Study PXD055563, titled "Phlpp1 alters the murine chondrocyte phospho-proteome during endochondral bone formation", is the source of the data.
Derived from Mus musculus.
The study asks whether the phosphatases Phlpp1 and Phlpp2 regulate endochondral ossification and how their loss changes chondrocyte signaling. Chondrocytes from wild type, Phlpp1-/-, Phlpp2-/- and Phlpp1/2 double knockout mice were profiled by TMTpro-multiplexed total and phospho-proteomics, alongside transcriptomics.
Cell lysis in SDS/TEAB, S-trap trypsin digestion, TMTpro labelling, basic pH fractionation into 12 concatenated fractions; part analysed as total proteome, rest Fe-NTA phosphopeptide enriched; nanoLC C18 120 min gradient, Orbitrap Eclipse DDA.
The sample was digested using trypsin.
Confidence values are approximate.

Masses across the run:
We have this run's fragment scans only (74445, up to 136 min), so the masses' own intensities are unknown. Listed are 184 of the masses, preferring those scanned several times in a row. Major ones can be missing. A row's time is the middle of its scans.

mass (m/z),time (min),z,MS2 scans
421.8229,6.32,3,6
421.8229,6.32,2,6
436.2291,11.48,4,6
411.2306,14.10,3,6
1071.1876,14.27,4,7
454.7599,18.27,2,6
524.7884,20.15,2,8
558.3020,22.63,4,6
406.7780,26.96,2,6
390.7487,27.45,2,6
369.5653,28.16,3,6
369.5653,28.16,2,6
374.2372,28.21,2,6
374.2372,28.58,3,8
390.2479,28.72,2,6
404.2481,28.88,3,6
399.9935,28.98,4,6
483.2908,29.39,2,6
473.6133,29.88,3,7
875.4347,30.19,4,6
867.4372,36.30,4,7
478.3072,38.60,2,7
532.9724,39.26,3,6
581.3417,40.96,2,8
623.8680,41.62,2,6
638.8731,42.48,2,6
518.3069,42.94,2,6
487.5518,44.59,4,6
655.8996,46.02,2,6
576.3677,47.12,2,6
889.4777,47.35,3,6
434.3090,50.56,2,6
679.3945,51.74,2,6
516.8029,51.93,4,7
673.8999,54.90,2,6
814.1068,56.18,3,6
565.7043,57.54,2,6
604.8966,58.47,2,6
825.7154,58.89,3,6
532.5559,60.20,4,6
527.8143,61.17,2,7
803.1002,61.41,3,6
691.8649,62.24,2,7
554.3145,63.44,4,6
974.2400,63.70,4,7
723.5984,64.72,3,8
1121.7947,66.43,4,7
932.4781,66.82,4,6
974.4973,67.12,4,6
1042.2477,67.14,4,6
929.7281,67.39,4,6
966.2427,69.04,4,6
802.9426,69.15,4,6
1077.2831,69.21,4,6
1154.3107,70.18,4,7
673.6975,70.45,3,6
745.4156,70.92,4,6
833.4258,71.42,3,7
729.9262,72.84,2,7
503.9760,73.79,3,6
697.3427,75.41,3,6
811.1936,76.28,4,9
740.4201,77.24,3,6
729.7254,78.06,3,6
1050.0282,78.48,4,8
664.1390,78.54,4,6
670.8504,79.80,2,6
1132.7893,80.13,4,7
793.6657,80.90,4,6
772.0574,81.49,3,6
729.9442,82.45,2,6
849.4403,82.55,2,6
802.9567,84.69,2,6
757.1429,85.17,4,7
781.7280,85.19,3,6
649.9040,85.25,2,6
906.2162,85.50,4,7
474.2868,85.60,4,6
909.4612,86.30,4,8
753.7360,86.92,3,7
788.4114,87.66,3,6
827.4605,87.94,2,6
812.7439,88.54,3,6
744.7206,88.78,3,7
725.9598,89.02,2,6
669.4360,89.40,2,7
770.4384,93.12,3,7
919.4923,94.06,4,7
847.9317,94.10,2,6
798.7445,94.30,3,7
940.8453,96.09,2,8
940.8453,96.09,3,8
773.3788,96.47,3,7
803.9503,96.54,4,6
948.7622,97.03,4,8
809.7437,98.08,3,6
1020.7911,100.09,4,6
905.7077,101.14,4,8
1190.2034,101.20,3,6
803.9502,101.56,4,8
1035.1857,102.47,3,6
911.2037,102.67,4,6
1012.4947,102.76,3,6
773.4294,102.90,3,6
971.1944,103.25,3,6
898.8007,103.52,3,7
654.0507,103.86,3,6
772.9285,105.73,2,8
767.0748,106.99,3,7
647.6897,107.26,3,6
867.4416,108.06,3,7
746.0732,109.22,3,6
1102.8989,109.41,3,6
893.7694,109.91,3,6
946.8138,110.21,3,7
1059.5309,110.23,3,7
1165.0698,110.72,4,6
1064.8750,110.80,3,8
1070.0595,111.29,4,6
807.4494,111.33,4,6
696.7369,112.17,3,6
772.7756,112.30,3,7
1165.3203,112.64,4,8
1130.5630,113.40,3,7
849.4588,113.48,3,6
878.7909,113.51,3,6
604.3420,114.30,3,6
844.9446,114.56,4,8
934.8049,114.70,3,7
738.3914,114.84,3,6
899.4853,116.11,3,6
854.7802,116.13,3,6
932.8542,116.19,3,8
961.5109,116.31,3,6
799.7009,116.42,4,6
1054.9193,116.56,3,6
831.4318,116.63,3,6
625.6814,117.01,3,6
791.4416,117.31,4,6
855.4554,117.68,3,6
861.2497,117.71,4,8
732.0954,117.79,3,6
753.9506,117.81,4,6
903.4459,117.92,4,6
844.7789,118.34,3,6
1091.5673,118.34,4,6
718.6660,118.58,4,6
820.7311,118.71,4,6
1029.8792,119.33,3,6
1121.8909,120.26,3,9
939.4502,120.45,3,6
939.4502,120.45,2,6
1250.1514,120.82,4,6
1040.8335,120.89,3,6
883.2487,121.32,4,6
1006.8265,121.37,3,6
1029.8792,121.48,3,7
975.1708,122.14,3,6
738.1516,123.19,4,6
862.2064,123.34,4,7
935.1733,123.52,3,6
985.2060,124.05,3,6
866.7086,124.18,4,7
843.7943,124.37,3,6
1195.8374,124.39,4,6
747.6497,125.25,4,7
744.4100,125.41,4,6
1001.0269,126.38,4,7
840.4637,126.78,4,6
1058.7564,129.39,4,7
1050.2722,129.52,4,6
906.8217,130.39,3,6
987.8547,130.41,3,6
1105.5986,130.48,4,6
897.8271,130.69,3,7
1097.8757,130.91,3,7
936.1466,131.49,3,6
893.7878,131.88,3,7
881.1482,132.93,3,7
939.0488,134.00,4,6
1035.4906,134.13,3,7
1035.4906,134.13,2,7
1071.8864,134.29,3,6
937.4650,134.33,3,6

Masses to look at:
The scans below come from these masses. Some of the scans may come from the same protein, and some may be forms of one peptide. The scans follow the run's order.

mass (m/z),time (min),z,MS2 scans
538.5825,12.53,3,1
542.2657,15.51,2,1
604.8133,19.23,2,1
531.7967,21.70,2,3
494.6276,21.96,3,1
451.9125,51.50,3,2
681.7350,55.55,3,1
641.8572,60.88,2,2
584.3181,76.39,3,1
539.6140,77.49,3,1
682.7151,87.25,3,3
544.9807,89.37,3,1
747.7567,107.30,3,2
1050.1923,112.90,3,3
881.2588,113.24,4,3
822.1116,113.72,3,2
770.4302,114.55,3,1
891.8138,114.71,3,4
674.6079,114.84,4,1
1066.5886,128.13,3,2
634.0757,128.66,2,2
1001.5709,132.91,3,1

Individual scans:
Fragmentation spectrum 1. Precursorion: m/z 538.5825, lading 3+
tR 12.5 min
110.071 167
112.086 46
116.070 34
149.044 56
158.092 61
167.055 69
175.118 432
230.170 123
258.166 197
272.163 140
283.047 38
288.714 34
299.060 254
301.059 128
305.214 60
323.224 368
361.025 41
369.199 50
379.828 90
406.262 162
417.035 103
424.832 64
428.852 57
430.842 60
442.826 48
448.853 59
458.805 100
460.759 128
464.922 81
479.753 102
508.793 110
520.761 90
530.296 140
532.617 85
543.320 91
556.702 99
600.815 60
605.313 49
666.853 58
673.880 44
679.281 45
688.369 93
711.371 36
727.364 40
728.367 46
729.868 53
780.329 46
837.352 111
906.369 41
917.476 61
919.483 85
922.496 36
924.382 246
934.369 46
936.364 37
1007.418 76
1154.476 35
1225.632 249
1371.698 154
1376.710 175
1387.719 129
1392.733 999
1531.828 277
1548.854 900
Top candidate: (tmtpro)-THM(ox)SGTC(cam)TQDR, 99%
From: Zinc finger CCHC domain-containing protein 3 (Zcchc3, Q8BPK2)
Peak identities:
110.07,Imm-H
112.09,Imm-R-NH3
158.09,y_1-NH3
175.12,y_1
272.16,b_2 2+
305.21,intact tag
406.26,b_1
543.32,b_2
679.28,y_5
780.33,y_6
837.35,y_7
906.37,y_8-H2O
924.38,y_8
1007.42,y_9-CH4SO

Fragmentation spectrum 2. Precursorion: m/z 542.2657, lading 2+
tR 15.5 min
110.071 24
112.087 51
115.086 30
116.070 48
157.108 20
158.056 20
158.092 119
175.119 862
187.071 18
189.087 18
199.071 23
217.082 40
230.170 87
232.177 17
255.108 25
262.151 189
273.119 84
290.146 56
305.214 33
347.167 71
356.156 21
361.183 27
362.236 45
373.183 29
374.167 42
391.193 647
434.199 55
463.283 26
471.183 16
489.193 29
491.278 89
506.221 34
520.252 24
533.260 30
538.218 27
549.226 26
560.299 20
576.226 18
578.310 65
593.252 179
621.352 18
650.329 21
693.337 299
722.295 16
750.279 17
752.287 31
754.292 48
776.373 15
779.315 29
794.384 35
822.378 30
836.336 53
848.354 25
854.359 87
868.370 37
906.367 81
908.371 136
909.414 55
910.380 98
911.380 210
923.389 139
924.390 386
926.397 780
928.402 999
Top candidate: (tmtpro)-GESDTDR, 99%
From: Dyslexia-associated protein KIAA0319-like protein (Kiaa0319l, Q8K135)
Peak identities:
112.09,Imm-R-NH3
157.11,y_1-H2O
158.09,y_1-NH3
175.12,y_1
189.09,internal-ES-CO
199.07,internal-ES-H2O
217.08,internal-ES
273.12,y_2-NH3
290.15,y_2
305.21,intact tag
362.24,b_1
373.18,y_3-H2O
374.17,y_3-NH3
391.19,y_3
463.28,a_2
489.19,y_4-NH3
491.28,b_2
506.22,y_4
533.26,precursor-H2O 2+
560.30,b_3-H2O
576.23,y_5-NH3
578.31,b_3
593.25,y_5
693.34,b_4
722.30,y_6
776.37,b_5-H2O
794.38,b_5
909.41,b_6

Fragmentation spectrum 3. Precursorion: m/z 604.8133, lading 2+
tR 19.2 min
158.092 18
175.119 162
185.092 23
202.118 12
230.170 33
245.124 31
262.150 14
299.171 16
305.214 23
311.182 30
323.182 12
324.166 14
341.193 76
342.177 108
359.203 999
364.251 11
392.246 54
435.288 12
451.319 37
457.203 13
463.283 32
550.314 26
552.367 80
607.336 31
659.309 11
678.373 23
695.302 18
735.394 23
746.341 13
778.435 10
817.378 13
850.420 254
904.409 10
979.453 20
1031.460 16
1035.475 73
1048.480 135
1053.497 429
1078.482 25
Top candidate: (tmtpro)-SASGAGDPSR, 99%
From: Zinc finger CCHC domain-containing protein 3 (Zcchc3, Q8BPK2)
Peak identities:
158.09,y_1-NH3
175.12,y_1
185.09,internal-PS
245.12,y_2-NH3
262.15,y_2
305.21,intact tag
341.19,y_3-H2O
342.18,y_3-NH3
359.20,y_3
364.25,a_1
392.25,b_1
435.29,a_2
457.20,y_4-NH3
463.28,b_2
550.31,b_3
607.34,b_4
659.31,y_7
678.37,b_5
735.39,b_6
746.34,y_8
817.38,y_9
850.42,b_7

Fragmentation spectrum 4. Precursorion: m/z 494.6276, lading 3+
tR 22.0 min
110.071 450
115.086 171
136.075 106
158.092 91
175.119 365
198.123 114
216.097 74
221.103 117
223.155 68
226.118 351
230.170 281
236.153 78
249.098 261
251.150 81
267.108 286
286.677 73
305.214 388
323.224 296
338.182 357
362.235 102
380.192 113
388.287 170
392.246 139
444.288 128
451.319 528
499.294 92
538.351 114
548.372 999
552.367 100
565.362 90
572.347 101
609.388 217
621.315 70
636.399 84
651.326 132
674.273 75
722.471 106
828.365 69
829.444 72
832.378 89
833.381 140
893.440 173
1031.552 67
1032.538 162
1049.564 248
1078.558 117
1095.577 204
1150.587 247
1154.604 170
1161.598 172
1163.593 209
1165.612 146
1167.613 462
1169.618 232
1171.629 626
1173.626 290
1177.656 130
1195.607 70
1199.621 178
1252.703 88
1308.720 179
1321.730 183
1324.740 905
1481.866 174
Top candidate: (tmtpro)-RQQEANK(tmtpro), 90%
From: MAP7 domain-containing protein 3 (Map7d3, A2AEY4)
Peak identities:
286.68,b_2-NH3 2+
305.21,intact tag
451.32,y_1
565.36,y_2
572.35,b_2-NH3
636.40,y_3
829.44,b_4-NH3
1031.55,b_6
1481.87,precursor

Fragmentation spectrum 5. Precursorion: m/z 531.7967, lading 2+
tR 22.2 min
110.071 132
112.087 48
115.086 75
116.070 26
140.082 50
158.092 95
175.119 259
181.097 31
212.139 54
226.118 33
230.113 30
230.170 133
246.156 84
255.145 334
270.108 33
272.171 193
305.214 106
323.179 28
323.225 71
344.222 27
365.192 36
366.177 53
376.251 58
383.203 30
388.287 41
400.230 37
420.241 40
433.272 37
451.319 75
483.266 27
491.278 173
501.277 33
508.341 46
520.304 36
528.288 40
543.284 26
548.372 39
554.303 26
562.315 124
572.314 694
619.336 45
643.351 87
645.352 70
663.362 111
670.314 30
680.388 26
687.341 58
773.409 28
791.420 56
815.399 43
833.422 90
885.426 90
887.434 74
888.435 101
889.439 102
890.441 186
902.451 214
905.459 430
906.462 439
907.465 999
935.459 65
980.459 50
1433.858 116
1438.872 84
Top candidate: (tmtpro)-ADATQPR, 99%
From: Gamma-tubulin complex component 4 (Tubgcp4, Q9D4F8)
Peak identities:
112.09,Imm-R-NH3
158.09,y_1-NH3
175.12,y_1
255.15,y_2-NH3
272.17,y_2
305.21,intact tag
376.25,b_1
383.20,y_3-NH3
400.23,y_3
483.27,y_4-H2O
491.28,b_2
501.28,y_4
554.30,y_5-H2O
562.32,b_3
572.31,y_5
645.35,b_4-H2O
663.36,b_4
670.31,y_6-NH3
687.34,y_6
773.41,b_5-H2O
791.42,b_5

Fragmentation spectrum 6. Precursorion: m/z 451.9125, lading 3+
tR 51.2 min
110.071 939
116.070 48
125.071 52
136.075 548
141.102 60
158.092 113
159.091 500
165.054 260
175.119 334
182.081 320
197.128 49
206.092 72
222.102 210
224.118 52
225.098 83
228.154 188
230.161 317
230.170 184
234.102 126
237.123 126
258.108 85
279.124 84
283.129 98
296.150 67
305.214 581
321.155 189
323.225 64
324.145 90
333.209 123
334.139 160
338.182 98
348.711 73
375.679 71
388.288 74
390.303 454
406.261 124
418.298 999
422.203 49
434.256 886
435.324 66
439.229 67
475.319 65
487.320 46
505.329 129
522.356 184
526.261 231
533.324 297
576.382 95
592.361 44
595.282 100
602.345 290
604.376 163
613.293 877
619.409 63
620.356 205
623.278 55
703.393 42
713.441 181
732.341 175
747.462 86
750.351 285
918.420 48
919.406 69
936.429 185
Top candidate: (tmtpro)-IWHSSTYR, 99%
From: Coatomer subunit beta' (Copb2, O55029)
Peak identities:
110.07,Imm-H
136.08,Imm-Y
158.09,y_1-NH3
159.09,Imm-W
175.12,y_1
225.10,internal-HS
296.15,internal-WH-CO
305.21,intact tag
321.16,y_2-NH3
324.15,internal-WH
338.18,y_2
375.68,y_6 2+
390.30,a_1
418.30,b_1
422.20,y_3-NH3
439.23,y_3
526.26,y_4
576.38,a_2
595.28,y_5-H2O
604.38,b_2
613.29,y_5
713.44,a_3
732.34,y_6-H2O
750.35,y_6
918.42,y_7-H2O
919.41,y_7-NH3
936.43,y_7

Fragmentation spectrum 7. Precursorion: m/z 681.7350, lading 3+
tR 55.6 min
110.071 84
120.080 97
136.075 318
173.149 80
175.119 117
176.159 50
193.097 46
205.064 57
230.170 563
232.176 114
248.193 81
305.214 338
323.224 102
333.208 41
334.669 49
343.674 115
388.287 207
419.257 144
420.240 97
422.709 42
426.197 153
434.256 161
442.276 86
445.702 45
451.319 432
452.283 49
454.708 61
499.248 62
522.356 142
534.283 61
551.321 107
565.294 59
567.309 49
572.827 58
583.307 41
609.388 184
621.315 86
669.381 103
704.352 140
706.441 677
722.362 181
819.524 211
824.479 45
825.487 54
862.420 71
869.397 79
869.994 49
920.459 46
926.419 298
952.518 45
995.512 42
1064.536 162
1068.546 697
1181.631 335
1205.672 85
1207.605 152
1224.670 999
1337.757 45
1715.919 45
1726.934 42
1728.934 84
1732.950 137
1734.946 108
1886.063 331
Top candidate: (tmtpro)-NK(tmtpro)EEDLPSAK(tmtpro), 99%
From: Endoplasmic reticulum lectin 1 (Erlec1, Q8VEH8)
Peak identities:
305.21,intact tag
419.26,b_1
451.32,y_1
522.36,y_2
609.39,y_3
669.38,b_6 2+
706.44,y_4
819.52,y_5
1224.67,b_5
1337.76,b_6

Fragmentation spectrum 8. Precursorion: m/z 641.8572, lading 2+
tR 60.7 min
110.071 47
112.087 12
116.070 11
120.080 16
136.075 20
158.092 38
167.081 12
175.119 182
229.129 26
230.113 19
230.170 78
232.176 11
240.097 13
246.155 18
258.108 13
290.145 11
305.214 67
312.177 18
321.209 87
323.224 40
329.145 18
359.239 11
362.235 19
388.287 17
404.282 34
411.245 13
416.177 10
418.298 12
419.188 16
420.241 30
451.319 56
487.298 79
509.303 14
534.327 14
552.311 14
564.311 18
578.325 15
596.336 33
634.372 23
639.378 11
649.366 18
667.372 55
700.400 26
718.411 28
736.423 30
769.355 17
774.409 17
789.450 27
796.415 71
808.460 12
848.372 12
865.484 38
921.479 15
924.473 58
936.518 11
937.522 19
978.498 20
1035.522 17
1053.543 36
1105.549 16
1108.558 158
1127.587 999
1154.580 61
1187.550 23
Top candidate: (tmtpro)-GFSAEQIAR, 99%
From: Dolichyl-diphosphooligosaccharide--protein glycosyltransferase subunit MAGT1 (Magt1, Q9CQY5)
Peak identities:
112.09,Imm-R-NH3
120.08,Imm-F
158.09,y_1-NH3
175.12,y_1
229.13,y_2-NH3
246.16,y_2
305.21,intact tag
329.15,internal-AEQ
359.24,y_3
362.24,b_1
416.18,internal-SAEQ
487.30,y_4
509.30,b_2
578.33,b_3-H2O
596.34,b_3
639.38,a_4
649.37,b_4-H2O
667.37,b_4
774.41,y_7
796.42,b_5
921.48,y_8
924.47,b_6

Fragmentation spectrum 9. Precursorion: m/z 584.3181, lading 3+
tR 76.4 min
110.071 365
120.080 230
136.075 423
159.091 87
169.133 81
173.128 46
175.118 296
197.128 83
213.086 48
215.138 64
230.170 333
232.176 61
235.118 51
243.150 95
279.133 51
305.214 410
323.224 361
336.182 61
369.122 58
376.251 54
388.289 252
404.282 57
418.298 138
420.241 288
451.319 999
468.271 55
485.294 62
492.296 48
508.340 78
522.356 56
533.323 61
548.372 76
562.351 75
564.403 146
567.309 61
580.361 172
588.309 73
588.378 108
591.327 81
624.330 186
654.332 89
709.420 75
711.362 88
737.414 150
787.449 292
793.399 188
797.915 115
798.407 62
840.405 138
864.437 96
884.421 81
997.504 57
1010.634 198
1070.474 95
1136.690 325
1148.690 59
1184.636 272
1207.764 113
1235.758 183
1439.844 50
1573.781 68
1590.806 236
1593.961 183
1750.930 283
Top candidate: (tmtpro)-FDGILTEGEGPRR, 99%
From: ERO1-like protein alpha (Ero1a, Q8R180)
Peak identities:
120.08,Imm-F
175.12,y_1
243.15,y_4 2+
305.21,intact tag
336.18,y_6 2+
468.27,y_4-NH3
485.29,y_4
567.31,b_2
624.33,b_3
654.33,y_6-NH3
709.42,a_4
737.41,b_4
884.42,y_8-NH3
997.50,y_9-NH3
1184.64,y_11
1750.93,precursor

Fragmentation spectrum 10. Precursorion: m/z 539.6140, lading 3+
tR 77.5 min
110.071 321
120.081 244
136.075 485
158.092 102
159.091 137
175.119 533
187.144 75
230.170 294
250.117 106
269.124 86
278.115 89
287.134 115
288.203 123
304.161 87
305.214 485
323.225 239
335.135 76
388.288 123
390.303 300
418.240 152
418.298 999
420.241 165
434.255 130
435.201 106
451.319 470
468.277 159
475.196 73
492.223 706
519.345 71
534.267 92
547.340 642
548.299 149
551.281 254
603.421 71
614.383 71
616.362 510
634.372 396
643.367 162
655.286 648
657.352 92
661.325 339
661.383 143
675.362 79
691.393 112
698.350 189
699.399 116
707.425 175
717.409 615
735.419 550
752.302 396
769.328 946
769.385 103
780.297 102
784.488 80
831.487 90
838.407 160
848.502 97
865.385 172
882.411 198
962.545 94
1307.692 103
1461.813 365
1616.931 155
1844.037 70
Top candidate: (tmtpro)-LESTLNYGMER, 99%
From: Coatomer subunit beta' (Copb2, O55029)
Peak identities:
136.08,Imm-Y
158.09,y_1-NH3
175.12,y_1
250.12,internal-NY-CO
278.12,internal-NY
287.13,y_2-NH3
304.16,y_2
305.21,intact tag
335.14,internal-NYG
390.30,a_1
418.30,b_1
435.20,y_3
475.20,y_4-NH3
492.22,y_4
519.35,a_2
547.34,b_2
616.36,b_3-H2O
634.37,b_3
655.29,y_5
707.43,a_4
717.41,b_4-H2O
735.42,b_4
752.30,y_6-NH3
769.33,y_6
848.50,b_5
865.39,y_7-NH3
882.41,y_7
962.55,b_6

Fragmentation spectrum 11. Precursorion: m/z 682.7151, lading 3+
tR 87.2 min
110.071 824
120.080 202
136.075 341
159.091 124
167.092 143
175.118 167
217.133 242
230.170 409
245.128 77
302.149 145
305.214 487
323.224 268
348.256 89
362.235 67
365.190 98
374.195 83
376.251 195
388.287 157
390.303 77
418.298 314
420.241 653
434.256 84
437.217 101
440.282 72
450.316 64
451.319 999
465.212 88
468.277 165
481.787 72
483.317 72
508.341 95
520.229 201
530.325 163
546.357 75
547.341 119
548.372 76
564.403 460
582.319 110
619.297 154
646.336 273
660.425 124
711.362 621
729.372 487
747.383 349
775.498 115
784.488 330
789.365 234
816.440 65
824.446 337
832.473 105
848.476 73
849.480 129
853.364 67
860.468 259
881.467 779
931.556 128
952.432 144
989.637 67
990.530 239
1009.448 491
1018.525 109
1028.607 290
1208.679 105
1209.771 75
Top candidate: (tmtpro)-YNELGHPFGYLK(tmtpro), 99%
From: Integrator complex subunit 6 (Ints6, Q6PCM2)
Peak identities:
110.07,Imm-H
120.08,Imm-F
136.08,Imm-Y
217.13,internal-PF-CO
245.13,internal-PF
302.15,internal-PFG
305.21,intact tag
437.22,internal-ELGH
440.28,a_1
451.32,y_1
465.21,internal-PFGY
468.28,b_1
564.40,y_2
582.32,b_2
711.36,b_3
784.49,y_4
824.45,b_4
881.47,b_5
931.56,y_5
990.53,a_6
1018.53,b_6
1028.61,y_6

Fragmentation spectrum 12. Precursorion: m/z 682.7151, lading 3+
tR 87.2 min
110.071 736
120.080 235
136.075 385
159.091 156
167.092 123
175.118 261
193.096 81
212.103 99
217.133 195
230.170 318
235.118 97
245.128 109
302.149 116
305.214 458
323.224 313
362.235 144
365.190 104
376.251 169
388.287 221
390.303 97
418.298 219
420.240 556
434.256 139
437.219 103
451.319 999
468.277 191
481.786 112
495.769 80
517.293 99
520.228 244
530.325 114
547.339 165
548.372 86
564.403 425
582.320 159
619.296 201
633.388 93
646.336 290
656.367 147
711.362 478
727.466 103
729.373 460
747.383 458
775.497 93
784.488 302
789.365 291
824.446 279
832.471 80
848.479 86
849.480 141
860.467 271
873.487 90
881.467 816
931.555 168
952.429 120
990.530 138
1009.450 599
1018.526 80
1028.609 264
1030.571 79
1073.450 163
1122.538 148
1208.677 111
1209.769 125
The same precursor as scan 11 and at about the same time. Recurring here: that scan's b_4, b_5, b_6, y_1, y_2, y_4, y_5 and y_6.
Top candidate: (tmtpro)-YNELGHPFGYLK(tmtpro), 99%
From: Integrator complex subunit 6 (Ints6, Q6PCM2)
Peak identities:
110.07,Imm-H
120.08,Imm-F
136.08,Imm-Y
302.15,internal-PFG
305.21,intact tag
451.32,y_1
468.28,b_1
564.40,y_2
582.32,b_2
711.36,b_3
727.47,y_3
784.49,y_4
824.45,b_4
881.47,b_5
931.56,y_5
990.53,a_6
1018.53,b_6
1028.61,y_6

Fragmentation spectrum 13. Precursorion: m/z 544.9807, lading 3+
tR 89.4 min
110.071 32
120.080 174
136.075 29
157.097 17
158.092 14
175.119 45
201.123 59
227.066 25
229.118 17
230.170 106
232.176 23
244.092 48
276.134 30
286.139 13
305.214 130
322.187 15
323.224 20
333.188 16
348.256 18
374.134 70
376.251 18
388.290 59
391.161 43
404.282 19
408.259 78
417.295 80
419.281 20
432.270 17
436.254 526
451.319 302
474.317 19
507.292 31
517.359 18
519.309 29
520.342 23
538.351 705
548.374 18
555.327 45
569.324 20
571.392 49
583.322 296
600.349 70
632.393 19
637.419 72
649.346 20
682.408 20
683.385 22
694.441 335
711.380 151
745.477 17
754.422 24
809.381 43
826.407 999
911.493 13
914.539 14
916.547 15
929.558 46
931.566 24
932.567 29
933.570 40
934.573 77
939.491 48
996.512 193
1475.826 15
Top candidate: (tmtpro)-MFQDIGVSK(tmtpro), 99%
From: Cullin-1 (Cul1, Q9WTX6)
Peak identities:
120.08,Imm-F
157.10,internal-GV
201.12,internal-DI-CO
229.12,internal-DI
244.09,internal-QD
276.13,internal-FQ
286.14,internal-DIG
305.21,intact tag
391.16,internal-FQD
408.26,a_1
436.25,b_1
451.32,y_1
520.34,y_2-H2O
538.35,y_2
555.33,a_2
583.32,b_2
637.42,y_3
683.39,a_3
694.44,y_4
711.38,b_3
809.38,b_4-NH3
826.41,b_4
911.49,a_5
939.49,b_5
996.51,b_6

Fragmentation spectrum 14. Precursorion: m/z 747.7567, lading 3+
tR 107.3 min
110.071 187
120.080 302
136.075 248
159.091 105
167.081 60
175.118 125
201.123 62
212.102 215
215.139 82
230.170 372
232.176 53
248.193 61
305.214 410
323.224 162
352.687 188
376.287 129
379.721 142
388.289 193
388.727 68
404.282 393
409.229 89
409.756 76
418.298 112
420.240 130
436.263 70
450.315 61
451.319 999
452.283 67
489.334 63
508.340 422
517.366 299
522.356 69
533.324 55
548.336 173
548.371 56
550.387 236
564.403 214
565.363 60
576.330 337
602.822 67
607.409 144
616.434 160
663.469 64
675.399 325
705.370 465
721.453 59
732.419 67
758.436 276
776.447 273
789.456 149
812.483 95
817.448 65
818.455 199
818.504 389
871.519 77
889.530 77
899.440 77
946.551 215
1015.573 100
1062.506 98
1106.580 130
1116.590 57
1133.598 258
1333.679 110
Top candidate: (tmtpro)-DGVVTIGC(cam)IGFPNVGK(tmtpro), 99%
From: Guanine nucleotide-binding protein-like 1 (Gnl1, P36916)
Peak identities:
120.08,Imm-F
305.21,intact tag
409.76,y_5 2+
420.24,b_1
451.32,y_1
508.34,y_2
548.34,a_3
576.33,b_3
607.41,y_3
675.40,b_4
721.45,y_4
758.44,b_5-H2O
776.45,b_5
818.50,y_5
871.52,b_6-H2O
889.53,b_6
946.55,b_7
1106.58,b_8

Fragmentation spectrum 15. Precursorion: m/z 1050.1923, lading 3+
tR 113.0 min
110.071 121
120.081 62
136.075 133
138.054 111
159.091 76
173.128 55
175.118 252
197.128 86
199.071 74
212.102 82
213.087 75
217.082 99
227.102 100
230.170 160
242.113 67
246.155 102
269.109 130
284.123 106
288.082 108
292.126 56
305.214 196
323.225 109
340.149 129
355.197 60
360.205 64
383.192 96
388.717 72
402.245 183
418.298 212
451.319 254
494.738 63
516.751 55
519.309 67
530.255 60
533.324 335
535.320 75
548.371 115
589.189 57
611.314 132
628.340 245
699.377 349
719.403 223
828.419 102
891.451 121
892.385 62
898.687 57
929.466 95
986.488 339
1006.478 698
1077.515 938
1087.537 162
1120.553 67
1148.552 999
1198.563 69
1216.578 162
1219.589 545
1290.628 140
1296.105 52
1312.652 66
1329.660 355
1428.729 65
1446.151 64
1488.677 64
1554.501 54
Top candidate: (tmtpro)-IDWGDDAAAASEITVLETGTEAPEGVAR, 99%
From: CDK5 regulatory subunit-associated protein 3 (Cdk5rap3, Q99LM2)
Peak identities:
159.09,Imm-W
175.12,y_1
199.07,internal-SE-H2O
217.08,internal-SE
227.10,internal-PE
246.16,y_2
284.12,internal-PEG
288.08,internal-GDD
305.21,intact tag
383.19,internal-PEGV
402.25,y_4
418.30,b_1
533.32,b_2
611.31,y_6-NH3
628.34,y_6
699.38,y_7
719.40,b_3
828.42,y_8
891.45,b_5
929.47,y_9
986.49,y_10
1006.48,b_6
1077.52,b_7
1087.54,y_11
1120.55,y_23-H2O 2+
1148.55,b_8
1198.56,y_12-H2O
1216.58,y_12
1219.59,b_9
1290.63,b_10
1329.66,y_13
1428.73,y_14
1488.68,b_12-H2O

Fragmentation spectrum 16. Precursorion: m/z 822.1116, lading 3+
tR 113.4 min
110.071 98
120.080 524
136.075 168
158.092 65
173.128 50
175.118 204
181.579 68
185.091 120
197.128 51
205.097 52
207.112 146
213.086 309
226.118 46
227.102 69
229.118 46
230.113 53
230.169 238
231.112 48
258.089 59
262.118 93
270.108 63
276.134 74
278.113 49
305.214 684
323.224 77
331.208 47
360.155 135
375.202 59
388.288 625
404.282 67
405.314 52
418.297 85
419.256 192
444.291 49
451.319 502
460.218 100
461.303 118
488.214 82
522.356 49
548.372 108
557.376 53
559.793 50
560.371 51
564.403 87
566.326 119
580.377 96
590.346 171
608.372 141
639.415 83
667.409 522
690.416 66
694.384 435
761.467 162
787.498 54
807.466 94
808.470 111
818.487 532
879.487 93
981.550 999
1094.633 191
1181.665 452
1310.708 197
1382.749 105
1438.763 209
Top candidate: SFK(tmtpro)PDFGAESIYGGFLLGVR, 99%
From: Coatomer subunit beta' (Copb2, O55029)
Peak identities:
120.08,Imm-F
136.08,Imm-Y
158.09,y_1-NH3
175.12,y_1
185.09,internal-PD-CO
205.10,internal-FG
207.11,a_2
213.09,internal-PD
262.12,internal-GGF
276.13,internal-FGA
278.11,internal-YGG
305.21,intact tag
331.21,y_3
360.16,internal-PDF
375.20,internal-GGFL
444.29,y_4
488.21,internal-PDFGA
557.38,y_5
580.38,internal-FK(tmtpro)
639.42,a_3
667.41,b_3
761.47,y_7
818.49,y_8
879.49,b_5
981.55,y_9
1094.63,y_10
1181.67,y_11
1310.71,y_12
1438.76,y_14

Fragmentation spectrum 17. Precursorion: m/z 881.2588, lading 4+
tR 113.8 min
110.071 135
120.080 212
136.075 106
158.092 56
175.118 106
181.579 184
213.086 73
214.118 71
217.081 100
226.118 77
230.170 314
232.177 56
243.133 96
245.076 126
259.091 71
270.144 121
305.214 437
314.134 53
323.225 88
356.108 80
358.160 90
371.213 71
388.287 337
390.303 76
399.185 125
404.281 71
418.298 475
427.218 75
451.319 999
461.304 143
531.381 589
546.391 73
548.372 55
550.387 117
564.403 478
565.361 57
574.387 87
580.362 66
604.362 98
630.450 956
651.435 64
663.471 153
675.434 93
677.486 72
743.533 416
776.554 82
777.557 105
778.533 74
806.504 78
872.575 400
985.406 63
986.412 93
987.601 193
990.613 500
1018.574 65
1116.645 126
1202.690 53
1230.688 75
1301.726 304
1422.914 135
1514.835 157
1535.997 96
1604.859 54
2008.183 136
Top candidate: (tmtpro)-LLVLEDENANVDEVELK(tmtpro)PDTLIK(tmtpro), 99%
From: Cullin-1 (Cul1, Q9WTX6)
Peak identities:
213.09,internal-PD
214.12,internal-NV
217.08,internal-DT
243.13,internal-LE
245.08,internal-ED
305.21,intact tag
314.13,internal-PDT
358.16,internal-LED
390.30,a_1
418.30,b_1
427.22,internal-PDTL
451.32,y_1
531.38,b_2
546.39,y_2-H2O
564.40,y_2
630.45,b_3
675.43,internal-ELK(tmtpro)
677.49,y_3
743.53,b_4
778.53,y_4
872.58,b_5
987.60,b_6
990.61,y_6
1116.65,b_7
1202.69,a_8
1230.69,b_8
1301.73,b_9
1422.91,y_7
1514.84,b_11
1536.00,y_8
2008.18,y_12

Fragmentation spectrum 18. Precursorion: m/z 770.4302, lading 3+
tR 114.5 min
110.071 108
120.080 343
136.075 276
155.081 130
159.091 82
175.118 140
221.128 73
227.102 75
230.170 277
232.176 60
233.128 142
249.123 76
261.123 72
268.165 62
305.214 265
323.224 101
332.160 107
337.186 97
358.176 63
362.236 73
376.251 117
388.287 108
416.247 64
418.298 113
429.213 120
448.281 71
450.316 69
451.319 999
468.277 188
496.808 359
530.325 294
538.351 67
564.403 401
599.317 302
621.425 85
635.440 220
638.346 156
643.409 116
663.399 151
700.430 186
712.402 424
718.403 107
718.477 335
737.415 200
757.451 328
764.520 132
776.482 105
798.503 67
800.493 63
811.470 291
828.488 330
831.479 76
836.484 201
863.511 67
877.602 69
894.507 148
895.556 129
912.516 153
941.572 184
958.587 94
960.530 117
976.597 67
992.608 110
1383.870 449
Top candidate: (tmtpro)-YMLVTFEEPPYAIK(tmtpro), 99%
From: Integrator complex subunit 6 (Ints6, Q6PCM2)
Peak identities:
120.08,Imm-F
136.08,Imm-Y
221.13,internal-TF-CO
227.10,internal-EP
233.13,internal-PY-CO
249.12,internal-TF
261.12,internal-PY
305.21,intact tag
332.16,internal-PYA
358.18,internal-PPY
429.21,internal-PPYA
448.28,y_5 2+
451.32,y_1
468.28,b_1
496.81,y_6 2+
564.40,y_2
599.32,b_2
635.44,y_3
712.40,b_3
798.50,y_4
811.47,b_4
894.51,b_5-H2O
895.56,y_5
912.52,b_5
992.61,y_6
Apparently also in the isolation window: (tmtpro)-GPAIGGALPGISIQGPEGNLQMPGIK(tmtpro) [z=4] - b_3 530.33, y_3 621.43, b_4 643.41, b_5 700.43, y_4 718.48, b_6 757.45, b_7 828.49, b_8 941.57

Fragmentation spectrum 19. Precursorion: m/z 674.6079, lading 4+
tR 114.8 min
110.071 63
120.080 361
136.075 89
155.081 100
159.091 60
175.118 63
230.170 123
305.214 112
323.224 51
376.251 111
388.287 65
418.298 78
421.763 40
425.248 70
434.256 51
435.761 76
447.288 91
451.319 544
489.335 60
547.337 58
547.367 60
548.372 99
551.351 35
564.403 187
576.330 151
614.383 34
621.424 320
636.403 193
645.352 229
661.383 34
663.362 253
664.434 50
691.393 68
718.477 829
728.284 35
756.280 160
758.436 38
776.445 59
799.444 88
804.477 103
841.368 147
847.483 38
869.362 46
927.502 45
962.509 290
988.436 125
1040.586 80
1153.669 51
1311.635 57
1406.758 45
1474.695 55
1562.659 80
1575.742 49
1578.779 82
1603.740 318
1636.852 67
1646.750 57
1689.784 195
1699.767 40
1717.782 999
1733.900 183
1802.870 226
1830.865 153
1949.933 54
Top candidate: (tmtpro)-AAESLADPTEYENLFPGLK(tmtpro) + a sodium ion in place of a proton (+21.982 Da) (site open), 90%
From: Coatomer subunit beta' (Copb2, O55029)
Peak identities:
120.08,Imm-F
136.08,Imm-Y
155.08,internal-PG
305.21,intact tag
376.25,b_1
447.29,b_2
451.32,y_1
564.40,y_2
576.33,b_3
621.42,y_3
645.35,b_4-H2O
663.36,b_4
718.48,y_4
756.28,internal-PTE(na)YEN
758.44,b_5-H2O
776.45,b_5
847.48,b_6
962.51,b_7
1311.64,b_10
1474.70,b_11
1575.74,a_12
1603.74,b_12
1636.85,y_11
1689.78,a_13
1699.77,b_13-H2O
1717.78,b_13
1733.90,y_12
1802.87,a_14
1830.87,b_14

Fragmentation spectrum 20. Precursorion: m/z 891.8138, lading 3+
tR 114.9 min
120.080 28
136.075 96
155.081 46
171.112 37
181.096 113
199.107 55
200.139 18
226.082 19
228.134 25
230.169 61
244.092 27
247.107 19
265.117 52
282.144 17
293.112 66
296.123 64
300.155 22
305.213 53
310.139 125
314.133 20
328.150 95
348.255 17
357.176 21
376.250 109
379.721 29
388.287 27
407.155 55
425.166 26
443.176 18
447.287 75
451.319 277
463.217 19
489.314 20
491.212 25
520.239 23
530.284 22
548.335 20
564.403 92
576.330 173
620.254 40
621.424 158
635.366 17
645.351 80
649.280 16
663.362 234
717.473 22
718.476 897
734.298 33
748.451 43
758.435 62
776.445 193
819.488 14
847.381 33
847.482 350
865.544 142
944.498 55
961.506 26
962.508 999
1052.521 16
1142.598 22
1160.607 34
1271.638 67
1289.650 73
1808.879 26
Relative to scan 19, the neutral mass is about 21.98 Da lighter. Shared peaks include that scan's b_4, b_5, b_6, b_7, y_1, y_2, y_3 and y_4. Moved by the same mass: scan 19's b_10 to 1289.65, b_14 to 1808.88.
Top candidate: (tmtpro)-AAESLADPTEYENLFPGLK(tmtpro), 99%
From: Coatomer subunit beta' (Copb2, O55029)
Peak identities:
120.08,Imm-F
136.08,Imm-Y
155.08,internal-PG
171.11,internal-GL
181.10,internal-PT-H2O
199.11,internal-PT
200.14,internal-NL-CO
226.08,internal-EN-H2O
228.13,internal-NL
244.09,internal-EN
265.12,internal-EY-CO
293.11,internal-EY
296.12,internal-DPT-H2O
300.16,internal-LAD
305.21,intact tag
310.14,internal-PTE-H2O
314.13,internal-DPT
328.15,internal-PTE
348.26,a_1
357.18,internal-ENL
376.25,b_1
407.16,internal-YEN
443.18,internal-DPTE
447.29,b_2
451.32,y_1
491.21,internal-PTEY
520.24,internal-YENL
548.34,a_3
564.40,y_2
576.33,b_3
620.25,internal-PTEYE
621.42,y_3
635.37,a_4
645.35,b_4-H2O
663.36,b_4
718.48,y_4
734.30,internal-PTEYEN
748.45,a_5
758.44,b_5-H2O
776.45,b_5
819.49,a_6
847.48,b_6
865.54,y_5
944.50,b_7-H2O
962.51,b_7
1142.60,b_9-H2O
1160.61,b_9
1271.64,b_10-H2O
1289.65,b_10
1808.88,b_14

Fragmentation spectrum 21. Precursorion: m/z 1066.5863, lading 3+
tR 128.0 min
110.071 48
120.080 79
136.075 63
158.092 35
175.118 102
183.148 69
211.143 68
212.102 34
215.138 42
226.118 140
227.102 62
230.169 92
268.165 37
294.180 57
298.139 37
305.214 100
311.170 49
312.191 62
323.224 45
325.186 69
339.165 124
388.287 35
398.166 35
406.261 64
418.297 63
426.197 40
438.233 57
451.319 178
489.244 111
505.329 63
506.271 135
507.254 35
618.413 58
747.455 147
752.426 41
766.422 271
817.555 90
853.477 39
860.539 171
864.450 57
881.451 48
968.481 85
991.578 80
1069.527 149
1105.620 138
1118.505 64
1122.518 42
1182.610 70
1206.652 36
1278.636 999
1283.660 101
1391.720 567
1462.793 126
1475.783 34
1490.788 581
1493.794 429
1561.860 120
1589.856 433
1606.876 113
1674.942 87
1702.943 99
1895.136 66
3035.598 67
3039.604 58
Top candidate: unknown

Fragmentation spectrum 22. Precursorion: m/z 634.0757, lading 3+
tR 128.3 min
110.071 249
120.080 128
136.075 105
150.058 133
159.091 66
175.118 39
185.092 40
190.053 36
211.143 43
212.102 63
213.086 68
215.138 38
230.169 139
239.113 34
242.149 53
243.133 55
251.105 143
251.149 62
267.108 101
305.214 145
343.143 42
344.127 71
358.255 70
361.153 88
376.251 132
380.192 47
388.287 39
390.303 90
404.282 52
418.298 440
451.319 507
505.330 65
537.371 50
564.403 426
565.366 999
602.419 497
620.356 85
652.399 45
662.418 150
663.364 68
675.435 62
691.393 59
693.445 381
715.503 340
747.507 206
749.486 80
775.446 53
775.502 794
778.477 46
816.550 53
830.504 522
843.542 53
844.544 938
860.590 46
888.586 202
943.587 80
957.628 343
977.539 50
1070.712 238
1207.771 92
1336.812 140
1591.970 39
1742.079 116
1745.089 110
Top candidate: (tmtpro)-ALLLEILHEIK(tmtpro), 99%
From: ERO1-like protein alpha (Ero1a, Q8R180)
Peak identities:
110.07,Imm-H
215.14,internal-LE-CO
239.11,internal-HE-CO
243.13,internal-LE
251.15,internal-LH
267.11,internal-HE
305.21,intact tag
376.25,b_1
380.19,internal-LHE
451.32,y_1
564.40,y_2
602.42,b_3
675.44,y_3-H2O
693.45,y_3
715.50,b_4
816.55,a_5
830.50,y_4
844.54,b_5
943.59,y_5
957.63,b_6
1070.71,b_7
1207.77,b_8
1336.81,b_9

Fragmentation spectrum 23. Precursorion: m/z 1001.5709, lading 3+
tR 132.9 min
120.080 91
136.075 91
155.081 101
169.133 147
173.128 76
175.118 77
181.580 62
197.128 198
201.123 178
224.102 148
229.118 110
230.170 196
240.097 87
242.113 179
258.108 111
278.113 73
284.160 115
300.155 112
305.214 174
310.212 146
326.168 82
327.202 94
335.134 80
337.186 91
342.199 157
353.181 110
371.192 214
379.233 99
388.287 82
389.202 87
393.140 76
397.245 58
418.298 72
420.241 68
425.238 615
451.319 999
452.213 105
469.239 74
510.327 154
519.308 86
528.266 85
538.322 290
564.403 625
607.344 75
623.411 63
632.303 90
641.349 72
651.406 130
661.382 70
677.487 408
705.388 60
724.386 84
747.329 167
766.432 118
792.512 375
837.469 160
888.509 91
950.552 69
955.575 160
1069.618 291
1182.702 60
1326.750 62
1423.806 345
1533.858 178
Top candidate: ISTSLPVLDLIDAIQPGSINYDLLK(tmtpro), 90%
From: Plastin-2 (Lcp1, Q61233)
Peak identities:
136.08,Imm-Y
155.08,internal-PG
169.13,internal-PV-CO
173.13,a_2
197.13,internal-PV
201.12,b_2
224.10,internal-PGS-H2O
229.12,internal-LD
242.11,internal-PGS
278.11,internal-NY
284.16,b_3-H2O
300.16,internal-IDA
305.21,intact tag
310.21,internal-LPV
342.20,internal-LDL
371.19,b_4-H2O
389.20,b_4
393.14,internal-NYD
397.25,internal-SLPV
425.24,internal-PVLD
451.32,y_1
469.24,internal-PGSIN
538.32,internal-PVLDL
564.40,y_2
632.30,internal-PGSINY
651.41,internal-PVLDLI
677.49,y_3
792.51,y_4
955.58,y_5
1069.62,y_6
1182.70,y_7
1326.75,y_9
1423.81,y_10
1533.86,y_11-H2O

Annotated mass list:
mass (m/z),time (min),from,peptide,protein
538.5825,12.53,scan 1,(tmtpro)-THM(ox)SGTC(cam)TQDR,Zcchc3
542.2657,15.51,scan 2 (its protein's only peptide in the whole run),(tmtpro)-GESDTDR,Kiaa0319l (rests on one peptide)
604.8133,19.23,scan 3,(tmtpro)-SASGAGDPSR,Zcchc3
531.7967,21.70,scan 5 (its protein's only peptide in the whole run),(tmtpro)-ADATQPR,Tubgcp4 (rests on one peptide)
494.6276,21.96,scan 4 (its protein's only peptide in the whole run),(tmtpro)-RQQEANK(tmtpro),Map7d3 (rests on one peptide)
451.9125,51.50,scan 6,(tmtpro)-IWHSSTYR,Copb2
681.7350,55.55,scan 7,(tmtpro)-NK(tmtpro)EEDLPSAK(tmtpro),Erlec1
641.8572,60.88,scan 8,(tmtpro)-GFSAEQIAR,Magt1
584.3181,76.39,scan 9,(tmtpro)-FDGILTEGEGPRR,Ero1a
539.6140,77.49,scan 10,(tmtpro)-LESTLNYGMER,Copb2
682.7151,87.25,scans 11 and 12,(tmtpro)-YNELGHPFGYLK(tmtpro),Ints6
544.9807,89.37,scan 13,(tmtpro)-MFQDIGVSK(tmtpro),Cul1
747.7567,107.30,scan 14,(tmtpro)-DGVVTIGC(cam)IGFPNVGK(tmtpro),Gnl1
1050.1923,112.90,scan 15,(tmtpro)-IDWGDDAAAASEITVLETGTEAPEGVAR,Cdk5rap3
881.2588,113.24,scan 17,(tmtpro)-LLVLEDENANVDEVELK(tmtpro)PDTLIK(tmtpro),Cul1
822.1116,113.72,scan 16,SFK(tmtpro)PDFGAESIYGGFLLGVR,Copb2
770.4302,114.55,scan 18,(tmtpro)-YMLVTFEEPPYAIK(tmtpro),Ints6
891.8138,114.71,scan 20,(tmtpro)-AAESLADPTEYENLFPGLK(tmtpro),Copb2
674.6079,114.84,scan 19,(tmtpro)-AAESLADPTEYENLFPGLK(tmtpro) with a sodium ion in place of a proton (+21.982 Da); the site is not settled,Copb2
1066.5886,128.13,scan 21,unassigned,-
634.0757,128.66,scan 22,(tmtpro)-ALLLEILHEIK(tmtpro),Ero1a
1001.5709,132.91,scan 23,ISTSLPVLDLIDAIQPGSINYDLLK(tmtpro),Lcp1

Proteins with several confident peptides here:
- Scans 1 and 3: 2 peptides of Zinc finger CCHC domain-containing protein 3 (Zcchc3, Q8BPK2). These scans cover residues 112-121 and 339-349 of its 400 residues.
- Scans 6, 10, 16, 19 and 20: 4 peptides of Coatomer subunit beta' (Copb2, O55029). These scans cover residues 255-273, 423-442 and 784-802 of its 905 residues.
- Scans 9 and 22: 2 peptides of ERO1-like protein alpha (Ero1a, Q8R180). These scans cover residues 284-296 and 338-348 of its 464 residues.
- Scans 11, 12 and 18: 2 peptides of Integrator complex subunit 6 (Ints6, Q6PCM2). These scans cover residues 50-63 and 358-369 of its 883 residues.
- Scans 13 and 17: 2 peptides of Cullin-1 (Cul1, Q9WTX6). These scans cover residues 507-515 and 648-670 of its 776 residues.